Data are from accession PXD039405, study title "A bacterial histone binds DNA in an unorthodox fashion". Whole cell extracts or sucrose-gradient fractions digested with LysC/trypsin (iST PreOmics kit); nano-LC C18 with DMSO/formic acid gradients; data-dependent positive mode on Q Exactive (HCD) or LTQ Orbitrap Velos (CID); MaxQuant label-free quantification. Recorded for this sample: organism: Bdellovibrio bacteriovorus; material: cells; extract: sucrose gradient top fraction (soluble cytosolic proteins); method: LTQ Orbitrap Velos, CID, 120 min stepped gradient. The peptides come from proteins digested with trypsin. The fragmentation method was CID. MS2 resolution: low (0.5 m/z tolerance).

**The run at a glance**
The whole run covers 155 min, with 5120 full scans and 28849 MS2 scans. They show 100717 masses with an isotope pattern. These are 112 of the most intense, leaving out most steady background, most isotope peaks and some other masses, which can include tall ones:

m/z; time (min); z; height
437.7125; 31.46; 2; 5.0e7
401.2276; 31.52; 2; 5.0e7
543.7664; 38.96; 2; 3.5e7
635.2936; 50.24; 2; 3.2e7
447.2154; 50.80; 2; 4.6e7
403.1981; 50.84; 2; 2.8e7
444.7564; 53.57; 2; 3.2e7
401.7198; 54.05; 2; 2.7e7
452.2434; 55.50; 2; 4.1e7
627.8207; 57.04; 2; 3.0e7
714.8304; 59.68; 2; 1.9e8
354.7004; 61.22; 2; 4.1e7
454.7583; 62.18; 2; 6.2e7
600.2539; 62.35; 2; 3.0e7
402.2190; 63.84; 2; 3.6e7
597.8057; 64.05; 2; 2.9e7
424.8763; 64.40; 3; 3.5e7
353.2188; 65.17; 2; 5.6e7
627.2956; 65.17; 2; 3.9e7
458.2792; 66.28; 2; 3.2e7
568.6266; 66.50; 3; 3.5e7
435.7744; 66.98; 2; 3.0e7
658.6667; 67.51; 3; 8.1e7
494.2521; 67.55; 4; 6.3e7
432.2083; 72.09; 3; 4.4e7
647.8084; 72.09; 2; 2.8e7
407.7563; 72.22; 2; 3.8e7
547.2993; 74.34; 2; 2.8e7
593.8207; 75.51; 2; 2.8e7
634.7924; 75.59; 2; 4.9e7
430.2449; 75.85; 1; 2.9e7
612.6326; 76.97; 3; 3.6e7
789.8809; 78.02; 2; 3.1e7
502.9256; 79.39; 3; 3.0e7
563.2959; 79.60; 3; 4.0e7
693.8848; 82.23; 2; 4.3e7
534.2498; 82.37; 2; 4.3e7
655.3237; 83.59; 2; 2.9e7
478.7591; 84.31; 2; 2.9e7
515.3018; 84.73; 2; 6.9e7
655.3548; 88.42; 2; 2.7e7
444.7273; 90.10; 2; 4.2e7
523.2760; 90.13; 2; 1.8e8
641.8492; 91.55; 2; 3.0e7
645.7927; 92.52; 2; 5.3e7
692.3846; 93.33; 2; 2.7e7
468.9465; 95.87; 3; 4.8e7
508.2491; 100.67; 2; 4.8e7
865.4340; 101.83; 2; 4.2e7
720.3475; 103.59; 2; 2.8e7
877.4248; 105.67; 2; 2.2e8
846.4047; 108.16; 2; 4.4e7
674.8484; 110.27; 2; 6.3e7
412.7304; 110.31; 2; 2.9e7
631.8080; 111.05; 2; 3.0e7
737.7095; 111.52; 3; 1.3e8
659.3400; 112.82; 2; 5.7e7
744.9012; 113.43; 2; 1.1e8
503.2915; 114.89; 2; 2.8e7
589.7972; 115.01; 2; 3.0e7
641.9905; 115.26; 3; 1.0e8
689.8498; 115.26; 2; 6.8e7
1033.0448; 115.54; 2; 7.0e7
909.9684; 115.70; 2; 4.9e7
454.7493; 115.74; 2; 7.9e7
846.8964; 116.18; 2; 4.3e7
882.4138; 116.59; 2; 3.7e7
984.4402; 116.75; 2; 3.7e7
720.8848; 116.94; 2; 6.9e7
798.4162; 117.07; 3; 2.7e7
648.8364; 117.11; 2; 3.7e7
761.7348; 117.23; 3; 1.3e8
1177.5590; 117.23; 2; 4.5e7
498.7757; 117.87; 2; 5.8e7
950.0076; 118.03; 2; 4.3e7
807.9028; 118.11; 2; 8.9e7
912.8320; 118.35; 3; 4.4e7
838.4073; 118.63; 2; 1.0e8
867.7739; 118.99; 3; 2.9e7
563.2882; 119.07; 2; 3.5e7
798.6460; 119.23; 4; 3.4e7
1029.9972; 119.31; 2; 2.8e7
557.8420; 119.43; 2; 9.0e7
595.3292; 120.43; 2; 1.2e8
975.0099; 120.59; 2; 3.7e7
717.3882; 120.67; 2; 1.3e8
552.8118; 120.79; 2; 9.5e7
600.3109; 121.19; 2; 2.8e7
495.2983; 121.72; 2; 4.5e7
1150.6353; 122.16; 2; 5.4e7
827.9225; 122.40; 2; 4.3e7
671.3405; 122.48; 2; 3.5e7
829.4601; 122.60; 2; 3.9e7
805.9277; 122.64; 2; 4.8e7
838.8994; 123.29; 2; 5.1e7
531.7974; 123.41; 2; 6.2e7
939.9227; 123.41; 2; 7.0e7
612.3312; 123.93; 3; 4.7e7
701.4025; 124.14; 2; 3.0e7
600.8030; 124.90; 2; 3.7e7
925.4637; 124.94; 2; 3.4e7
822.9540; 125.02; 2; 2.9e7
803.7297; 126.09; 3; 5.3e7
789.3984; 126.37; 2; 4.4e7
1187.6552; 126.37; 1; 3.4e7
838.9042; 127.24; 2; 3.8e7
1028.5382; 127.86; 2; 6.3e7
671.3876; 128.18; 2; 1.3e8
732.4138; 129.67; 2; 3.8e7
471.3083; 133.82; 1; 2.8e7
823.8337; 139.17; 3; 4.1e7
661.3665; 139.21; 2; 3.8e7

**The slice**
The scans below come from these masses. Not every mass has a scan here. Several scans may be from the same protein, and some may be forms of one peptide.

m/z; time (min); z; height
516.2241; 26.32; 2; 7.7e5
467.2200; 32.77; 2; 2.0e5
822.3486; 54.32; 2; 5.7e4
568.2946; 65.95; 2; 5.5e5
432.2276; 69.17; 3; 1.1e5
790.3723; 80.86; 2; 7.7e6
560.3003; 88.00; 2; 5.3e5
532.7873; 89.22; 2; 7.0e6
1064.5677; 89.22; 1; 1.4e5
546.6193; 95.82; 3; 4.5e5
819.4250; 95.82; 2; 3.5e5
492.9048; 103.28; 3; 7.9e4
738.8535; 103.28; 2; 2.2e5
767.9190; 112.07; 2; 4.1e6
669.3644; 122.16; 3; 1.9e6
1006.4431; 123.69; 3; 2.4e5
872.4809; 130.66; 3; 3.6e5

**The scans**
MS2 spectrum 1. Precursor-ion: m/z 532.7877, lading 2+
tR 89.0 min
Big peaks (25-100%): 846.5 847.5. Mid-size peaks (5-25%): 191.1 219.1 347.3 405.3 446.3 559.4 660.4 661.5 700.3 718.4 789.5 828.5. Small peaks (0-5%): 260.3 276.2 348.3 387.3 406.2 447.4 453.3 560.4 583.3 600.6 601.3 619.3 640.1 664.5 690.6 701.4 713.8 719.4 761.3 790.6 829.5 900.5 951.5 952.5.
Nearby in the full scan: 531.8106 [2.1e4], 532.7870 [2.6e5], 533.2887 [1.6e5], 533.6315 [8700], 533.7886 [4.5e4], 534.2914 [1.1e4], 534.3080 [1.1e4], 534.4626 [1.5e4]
Match: SMGETLVSLK
Confidence: 99%
Source protein: Putative septation protein SpoVG (spoVG, Q6MJH6)
Marked peaks: y8 = 846.5; y8+i = 847.5; y6 = 660.4; y3 = 347.3; a2 = 191.1; b2 = 219.1; y4 = 446.3; y8-H2O = 828.5; b7 = 718.4; y5 = 559.4; b4 = 405.3; y7 = 789.5; y6+i = 661.5; b7-H2O = 700.3; b6 = 619.3; b6-H2O = 601.3; b3 = 276.2; b7+i = 719.4; y4+i = 447.4; y7+i = 790.6; b4+i = 406.2; y5+i = 560.4; b7-H2O+i = 701.4

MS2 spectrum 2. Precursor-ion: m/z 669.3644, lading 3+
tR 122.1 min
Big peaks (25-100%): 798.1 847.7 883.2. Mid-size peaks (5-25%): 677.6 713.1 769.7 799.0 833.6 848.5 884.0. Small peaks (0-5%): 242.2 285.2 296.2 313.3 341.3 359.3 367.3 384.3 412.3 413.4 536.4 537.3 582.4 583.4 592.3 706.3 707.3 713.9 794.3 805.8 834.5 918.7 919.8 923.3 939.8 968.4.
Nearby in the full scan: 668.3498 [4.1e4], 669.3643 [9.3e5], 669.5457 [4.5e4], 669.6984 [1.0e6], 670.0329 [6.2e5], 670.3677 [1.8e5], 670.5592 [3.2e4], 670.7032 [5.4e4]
Match: AGLAVGLAGLFIESHPNPDK
Confidence: 99%
Source protein: 2-dehydro-3-deoxyphosphooctonate aldolase (kdsA, P61653)
Marked peaks: y15^2 = 798.1; y16^2 = 847.7; y17^2 = 883.2; y13^2 = 713.1; y14^2 = 769.7; y12^2 = 677.6; b4 = 313.3; b5 = 412.3; a5 = 384.3; a4 = 285.2; b3 = 242.2; b7 = 582.4; b5+i = 413.4

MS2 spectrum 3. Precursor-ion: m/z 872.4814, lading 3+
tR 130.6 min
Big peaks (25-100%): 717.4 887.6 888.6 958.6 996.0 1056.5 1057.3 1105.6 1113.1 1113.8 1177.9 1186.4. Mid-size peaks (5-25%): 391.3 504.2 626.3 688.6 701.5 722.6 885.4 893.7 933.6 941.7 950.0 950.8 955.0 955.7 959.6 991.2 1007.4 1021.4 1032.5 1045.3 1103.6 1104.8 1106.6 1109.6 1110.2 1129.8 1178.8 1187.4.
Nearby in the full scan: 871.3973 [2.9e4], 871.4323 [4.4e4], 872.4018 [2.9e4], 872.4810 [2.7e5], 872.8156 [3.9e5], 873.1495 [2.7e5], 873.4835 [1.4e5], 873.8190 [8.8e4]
Match: IGNIEVANDKPFVLFAGLNVLESR
Confidence: 99%
Source protein: 2-dehydro-3-deoxyphosphooctonate aldolase (kdsA, P61653)
Marked peaks: b21^2 = 1113.1; y8 = 887.6; b22^2 = 1177.9; b20^2 = 1056.5; y9 = 958.6; y6 = 717.4; y18^2 = 996.0; y8+i = 888.6; y10 = 1105.6; y9+i = 959.6; b17^2 = 893.7; y4 = 504.2; y19^2 = 1045.3; b19^2 = 1007.4; b18^2 = 950.0; y10+i = 1106.6; y3 = 391.3; b6 = 626.3; y20^2 = 1109.6

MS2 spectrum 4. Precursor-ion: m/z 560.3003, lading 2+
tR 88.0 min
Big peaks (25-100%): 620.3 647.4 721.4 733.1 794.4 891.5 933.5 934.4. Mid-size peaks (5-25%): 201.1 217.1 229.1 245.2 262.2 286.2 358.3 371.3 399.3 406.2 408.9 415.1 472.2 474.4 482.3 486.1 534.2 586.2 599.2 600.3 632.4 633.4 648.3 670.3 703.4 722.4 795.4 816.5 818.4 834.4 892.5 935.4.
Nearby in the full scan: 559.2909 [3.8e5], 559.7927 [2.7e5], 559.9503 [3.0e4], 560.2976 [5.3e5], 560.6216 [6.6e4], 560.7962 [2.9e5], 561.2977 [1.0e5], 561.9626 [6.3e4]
Match: VEPFLQQMK
Confidence: 99%
Source protein: 2-dehydro-3-deoxyphosphooctonate aldolase (kdsA, P61653)
Marked peaks: y7 = 891.5; y5 = 647.4; y6 = 794.4; y7+i = 892.5; b2 = 229.1; y4 = 534.2; y5+i = 648.3; a2 = 201.1; y3 = 406.2; b5 = 586.2; y6+i = 795.4

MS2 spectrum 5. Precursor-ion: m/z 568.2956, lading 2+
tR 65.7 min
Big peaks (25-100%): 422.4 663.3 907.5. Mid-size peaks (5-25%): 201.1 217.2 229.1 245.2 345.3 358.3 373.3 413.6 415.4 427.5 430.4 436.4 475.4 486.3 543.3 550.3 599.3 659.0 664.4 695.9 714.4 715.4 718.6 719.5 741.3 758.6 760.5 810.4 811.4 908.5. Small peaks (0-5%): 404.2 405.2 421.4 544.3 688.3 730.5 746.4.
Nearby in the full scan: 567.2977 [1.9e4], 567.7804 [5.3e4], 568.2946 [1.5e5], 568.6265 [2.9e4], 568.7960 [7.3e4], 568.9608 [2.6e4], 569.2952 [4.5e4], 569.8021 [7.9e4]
Relative to scan 4, this peptide measures about 15.99 Da heavier. The peaks in common include that scan's b2. Moved by the same mass: scan 4's y3 to 422.4, y4 to 550.3, y5 to 663.3, y6 to 810.4, y7 to 907.5.
Match: VEPFLQQM(ox)K
Confidence: 99%
Source protein: 2-dehydro-3-deoxyphosphooctonate aldolase (kdsA, P61653)
Marked peaks: y3 = 422.4; y7 = 907.5; y5 = 663.3; y7+i = 908.5; y6 = 810.4; y5+i = 664.4; b2 = 229.1; y4 = 550.3; b6 = 714.4; a2 = 201.1; y6+i = 811.4; y3-H2O = 404.2

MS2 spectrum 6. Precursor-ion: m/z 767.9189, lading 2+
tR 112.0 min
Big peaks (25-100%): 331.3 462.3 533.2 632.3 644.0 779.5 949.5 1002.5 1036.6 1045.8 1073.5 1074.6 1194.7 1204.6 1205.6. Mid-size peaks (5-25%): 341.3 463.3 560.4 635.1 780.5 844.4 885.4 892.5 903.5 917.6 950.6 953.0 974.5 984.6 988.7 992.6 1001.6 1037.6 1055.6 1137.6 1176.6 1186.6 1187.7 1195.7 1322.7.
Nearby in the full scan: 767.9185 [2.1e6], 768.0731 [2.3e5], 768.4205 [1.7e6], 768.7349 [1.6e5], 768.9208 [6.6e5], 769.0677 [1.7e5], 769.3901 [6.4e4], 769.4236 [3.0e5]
Match: VIQGTSGLFVAMPSK
Confidence: 99%
Source protein: Putative septation protein SpoVG (spoVG, Q6MJH6)
Marked peaks: y4 = 462.3; y3 = 331.3; b11 = 1073.5; b12 = 1204.6; y12 = 1194.7; y5 = 533.2; y9 = 949.5; y10 = 1036.6; y7 = 779.5; y6 = 632.3; b12+i = 1205.6; b11+i = 1074.6; b10 = 1002.5; y13 = 1322.7; y11 = 1137.6; b12-H2O = 1186.6; y10+i = 1037.6; y12+i = 1195.7; y12-H2O or a12 = 1176.6; b11-H2O = 1055.6; y9+i = 950.6; y4+i = 463.3; b9 = 903.5; y11-H2O^2 = 560.4; b3 = 341.3; y8 = 892.5; b9-H2O = 885.4; b12-H2O+i = 1187.7; b10-H2O = 984.6; y7+i = 780.5

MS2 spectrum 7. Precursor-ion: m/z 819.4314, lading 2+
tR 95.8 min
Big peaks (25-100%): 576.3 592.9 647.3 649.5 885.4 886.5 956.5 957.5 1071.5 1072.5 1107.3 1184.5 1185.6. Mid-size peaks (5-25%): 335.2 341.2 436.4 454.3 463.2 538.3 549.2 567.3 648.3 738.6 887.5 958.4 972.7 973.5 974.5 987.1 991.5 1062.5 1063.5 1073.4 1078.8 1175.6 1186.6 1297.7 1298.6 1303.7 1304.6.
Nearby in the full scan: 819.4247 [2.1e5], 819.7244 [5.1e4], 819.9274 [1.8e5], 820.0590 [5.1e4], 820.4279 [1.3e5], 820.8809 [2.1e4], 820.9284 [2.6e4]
Match: GSPVILDATHALQC(cam)R
Confidence: 99%
Source protein: 2-dehydro-3-deoxyphosphooctonate aldolase (kdsA, P61653)
Marked peaks: y9 = 1071.5; y10 = 1184.5; y5 = 647.3; y8 = 956.5; y7 = 885.4; y11^2 = 649.5; y9+i = 1072.5; y10+i = 1185.6; y4 = 576.3; y7+i = 886.5; y8+i = 957.5; y10^2 = 592.9; y11 = 1297.7; b11 = 1062.5; y3 = 463.2; y5+i = 648.3; y11+i = 1298.6; b12 = 1175.6; b5 = 454.3; b10 = 991.5; b11+i = 1063.5; b10-H2O = 973.5; b6-H2O = 549.2; b13 = 1303.7; b4 = 341.2; b6 = 567.3; y2 = 335.2; b13+i = 1304.6; b5-H2O = 436.4

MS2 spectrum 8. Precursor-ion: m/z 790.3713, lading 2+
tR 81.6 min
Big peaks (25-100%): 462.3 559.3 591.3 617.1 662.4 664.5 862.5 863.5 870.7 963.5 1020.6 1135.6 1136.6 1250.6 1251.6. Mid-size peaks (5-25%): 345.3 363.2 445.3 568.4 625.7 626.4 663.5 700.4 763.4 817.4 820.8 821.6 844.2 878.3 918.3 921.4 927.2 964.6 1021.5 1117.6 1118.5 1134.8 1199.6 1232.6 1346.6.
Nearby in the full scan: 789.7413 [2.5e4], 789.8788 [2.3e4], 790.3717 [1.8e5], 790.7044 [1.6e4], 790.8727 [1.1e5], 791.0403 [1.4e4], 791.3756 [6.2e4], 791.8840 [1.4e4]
Match: unknown

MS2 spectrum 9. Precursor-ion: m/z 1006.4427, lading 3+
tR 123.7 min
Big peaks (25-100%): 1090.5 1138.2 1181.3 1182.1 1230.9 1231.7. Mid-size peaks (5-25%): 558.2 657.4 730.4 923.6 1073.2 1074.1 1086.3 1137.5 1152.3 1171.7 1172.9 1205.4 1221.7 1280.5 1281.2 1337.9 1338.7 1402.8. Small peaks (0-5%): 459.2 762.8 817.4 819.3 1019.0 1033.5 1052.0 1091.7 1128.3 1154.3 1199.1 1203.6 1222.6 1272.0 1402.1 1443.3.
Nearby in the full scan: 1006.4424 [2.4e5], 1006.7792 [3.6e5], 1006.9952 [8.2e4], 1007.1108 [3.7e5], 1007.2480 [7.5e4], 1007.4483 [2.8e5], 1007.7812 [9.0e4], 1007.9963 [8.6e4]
Match: DVEDVVSEDYTELM(ox)FEHIENNVSC(cam)K
Confidence: 90%
Source protein: Uncharacterized protein (Bd3304, Q6MI66)
Marked peaks: y19^2 = 1181.3; y20^2 = 1230.9; y17^2 = 1073.2; y22^2 = 1337.9; y18^2 = 1137.5; y21^2 = 1280.5; b5 = 558.2; b6 = 657.4; y20-H2O^2 = 1221.7; b17-H2O^2 = 1019.0; y23^2 = 1402.1; b4 = 459.2

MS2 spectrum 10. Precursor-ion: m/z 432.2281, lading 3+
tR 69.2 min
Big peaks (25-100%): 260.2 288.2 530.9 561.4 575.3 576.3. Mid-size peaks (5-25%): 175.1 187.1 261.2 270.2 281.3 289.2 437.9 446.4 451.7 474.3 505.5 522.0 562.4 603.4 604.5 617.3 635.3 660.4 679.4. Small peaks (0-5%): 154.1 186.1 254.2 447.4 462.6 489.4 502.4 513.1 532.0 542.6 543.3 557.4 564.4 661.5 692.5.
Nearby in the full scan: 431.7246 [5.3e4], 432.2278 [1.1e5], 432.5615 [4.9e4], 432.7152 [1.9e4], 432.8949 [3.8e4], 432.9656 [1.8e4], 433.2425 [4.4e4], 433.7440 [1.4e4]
Match: SM(ox)GETLVSLK(cm)R
Confidence: 70%
Source protein: Putative septation protein SpoVG (spoVG, Q6MJH6), if the peptide is right
Marked peaks: y9^2 = 530.9; y4 = 561.4; b6 = 635.3; y5 = 660.4; y4^2 = 281.3; y9-H2O^2 or b5 = 522.0; y4+i = 562.4; y3 = 474.3; y1 = 175.1; y7^2 = 437.9; b6-H2O = 617.3; y8^2 = 502.4; y5+i = 661.5

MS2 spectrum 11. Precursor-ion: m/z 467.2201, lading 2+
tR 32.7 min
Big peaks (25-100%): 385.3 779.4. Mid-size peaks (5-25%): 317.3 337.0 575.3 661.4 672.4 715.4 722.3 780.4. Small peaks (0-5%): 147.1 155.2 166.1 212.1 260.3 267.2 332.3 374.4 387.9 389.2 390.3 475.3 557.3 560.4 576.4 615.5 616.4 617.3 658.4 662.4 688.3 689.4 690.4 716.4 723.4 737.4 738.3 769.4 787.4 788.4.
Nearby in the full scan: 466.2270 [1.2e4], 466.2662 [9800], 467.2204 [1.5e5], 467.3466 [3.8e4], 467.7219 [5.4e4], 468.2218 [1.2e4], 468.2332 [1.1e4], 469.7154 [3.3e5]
Match: GPGM(ox)EEGLK
Confidence: 99%
Source protein: 2-dehydro-3-deoxyphosphooctonate aldolase (kdsA, P61653)
Marked peaks: y7 = 779.4; y5 = 575.3; y3 = 317.3; y7+i = 780.4; y6 = 722.3; y5+i = 576.4; y7^2 = 390.3; b8 = 787.4; y6+i = 723.4; y1 = 147.1; b2 = 155.2; b6 = 617.3; y5-H2O = 557.3; b8-H2O = 769.4; y2 = 260.3; b8+i = 788.4; b3 = 212.1

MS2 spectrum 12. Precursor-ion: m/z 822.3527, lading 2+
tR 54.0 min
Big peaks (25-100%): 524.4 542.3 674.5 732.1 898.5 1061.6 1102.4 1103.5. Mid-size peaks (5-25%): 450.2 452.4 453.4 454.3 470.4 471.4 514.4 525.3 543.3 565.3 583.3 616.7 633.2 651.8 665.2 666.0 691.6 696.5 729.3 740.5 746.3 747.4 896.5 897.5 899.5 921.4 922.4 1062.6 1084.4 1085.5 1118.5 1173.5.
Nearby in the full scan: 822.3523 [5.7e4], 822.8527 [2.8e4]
Match: RQK(cm)APGSDYGNDDY
Confidence: 70%
Source protein: Putative septation protein SpoVG (spoVG, Q6MJH6), if the peptide is right
Marked peaks: y10 = 1102.4; b13^2 = 732.1; b4 = 542.3; b8 = 898.5; y10+i = 1103.5; b12^2 = 674.5; b9 = 1061.6; b4-H2O = 524.4; y6 = 746.3; b3 = 471.4; b3-H2O = 453.4; b8+i = 899.5; a4 = 514.4; y11 = 1173.5; b4+i = 543.3; b9+i = 1062.6; y5-H2O = 565.3; b6 = 696.5; y10-H2O = 1084.4; b10 = 1118.5; y6-NH3 = 729.3; y6+i = 747.4; y5 = 583.3

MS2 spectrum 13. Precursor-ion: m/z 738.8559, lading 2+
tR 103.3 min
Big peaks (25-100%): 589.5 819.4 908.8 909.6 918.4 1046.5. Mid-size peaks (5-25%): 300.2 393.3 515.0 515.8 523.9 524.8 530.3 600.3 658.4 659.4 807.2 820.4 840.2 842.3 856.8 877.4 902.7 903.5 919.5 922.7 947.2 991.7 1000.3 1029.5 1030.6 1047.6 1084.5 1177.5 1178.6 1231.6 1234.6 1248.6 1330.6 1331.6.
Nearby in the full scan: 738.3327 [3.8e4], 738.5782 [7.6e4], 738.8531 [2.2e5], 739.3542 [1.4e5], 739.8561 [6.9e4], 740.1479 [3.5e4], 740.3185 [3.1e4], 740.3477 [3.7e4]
Match: DLAMQVC(cam)EHFVK
Confidence: 99%
Source protein: 2-dehydro-3-deoxyphosphooctonate aldolase (kdsA, P61653)
Marked peaks: y6 = 819.4; y7 = 918.4; y9^2 = 589.5; y8 = 1046.5; y7+i = 919.5; y9 = 1177.5; y6+i = 820.4; y8+i = 1047.6; y4 = 530.3; b11 = 1330.6; y8-NH3 = 1029.5; b3 = 300.2; y9+i = 1178.6; y8-NH3+i = 1030.6; y5 = 659.4; y8^2 = 523.9; y3 = 393.3; b11+i = 1331.6; y10 = 1248.6; b9 = 1084.5; b6 = 658.4; b10 = 1231.6

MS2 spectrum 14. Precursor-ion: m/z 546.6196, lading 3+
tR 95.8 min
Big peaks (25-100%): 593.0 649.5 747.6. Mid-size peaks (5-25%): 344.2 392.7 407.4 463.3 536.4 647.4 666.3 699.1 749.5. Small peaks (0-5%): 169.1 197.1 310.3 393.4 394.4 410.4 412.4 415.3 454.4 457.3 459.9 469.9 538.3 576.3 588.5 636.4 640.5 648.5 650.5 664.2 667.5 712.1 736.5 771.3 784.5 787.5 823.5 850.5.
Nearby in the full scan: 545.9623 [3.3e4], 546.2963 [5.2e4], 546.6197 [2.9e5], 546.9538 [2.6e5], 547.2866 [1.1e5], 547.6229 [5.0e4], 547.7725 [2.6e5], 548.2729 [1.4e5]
Same neutral mass as scan 7, at another charge and at about the same time. Recurring here: that scan's b5, y3, y4, y5, y10^2 and y11^2.
Match: GSPVILDATHALQC(cam)R
Confidence: 99%
Source protein: 2-dehydro-3-deoxyphosphooctonate aldolase (kdsA, P61653)
Marked peaks: y11^2 = 649.5; y10^2 = 593.0; y13^2 = 747.6; y12^2 = 699.1; y5 = 647.4; y9^2 = 536.4; y3 = 463.3; y4 = 576.3; b5 = 454.4; y5+i = 648.5; y6 = 784.5

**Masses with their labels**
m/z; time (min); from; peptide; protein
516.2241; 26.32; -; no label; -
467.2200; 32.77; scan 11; GPGM(ox)EEGLK; kdsA
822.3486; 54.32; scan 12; RQK(cm)APGSDYGNDDY (uncertain); spoVG, if the peptide is right
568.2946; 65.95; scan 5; VEPFLQQM(ox)K; kdsA
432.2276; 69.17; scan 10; SM(ox)GETLVSLK(cm)R (uncertain); spoVG, if the peptide is right
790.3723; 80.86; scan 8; no label; -
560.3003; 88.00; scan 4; VEPFLQQMK; kdsA
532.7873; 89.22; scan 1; SMGETLVSLK; spoVG
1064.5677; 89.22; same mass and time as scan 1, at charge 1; SMGETLVSLK; spoVG
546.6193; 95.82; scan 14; GSPVILDATHALQC(cam)R; kdsA
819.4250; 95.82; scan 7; GSPVILDATHALQC(cam)R; kdsA
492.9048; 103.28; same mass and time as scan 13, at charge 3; DLAMQVC(cam)EHFVK; kdsA
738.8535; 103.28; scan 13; DLAMQVC(cam)EHFVK; kdsA
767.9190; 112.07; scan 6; VIQGTSGLFVAMPSK; spoVG
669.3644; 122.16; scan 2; AGLAVGLAGLFIESHPNPDK; kdsA
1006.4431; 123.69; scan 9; DVEDVVSEDYTELM(ox)FEHIENNVSC(cam)K; Uncharacterized protein (Q6MI66)
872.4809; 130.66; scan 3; IGNIEVANDKPFVLFAGLNVLESR; kdsA

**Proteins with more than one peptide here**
- Scans 1 and 6: 2 peptides of Putative septation protein SpoVG (spoVG, Q6MJH6). These scans cover residues 35-49 and 85-94 of its 108 residues. Scans 10 and 12 may belong here too.
- Scans 2, 3, 4, 5, 7, 11, 13 and 14: 6 peptides of 2-dehydro-3-deoxyphosphooctonate aldolase (kdsA, P61653). These scans cover residues 12-47, 75-83, 197-211, 231-250 and 264-272 of its 288 residues.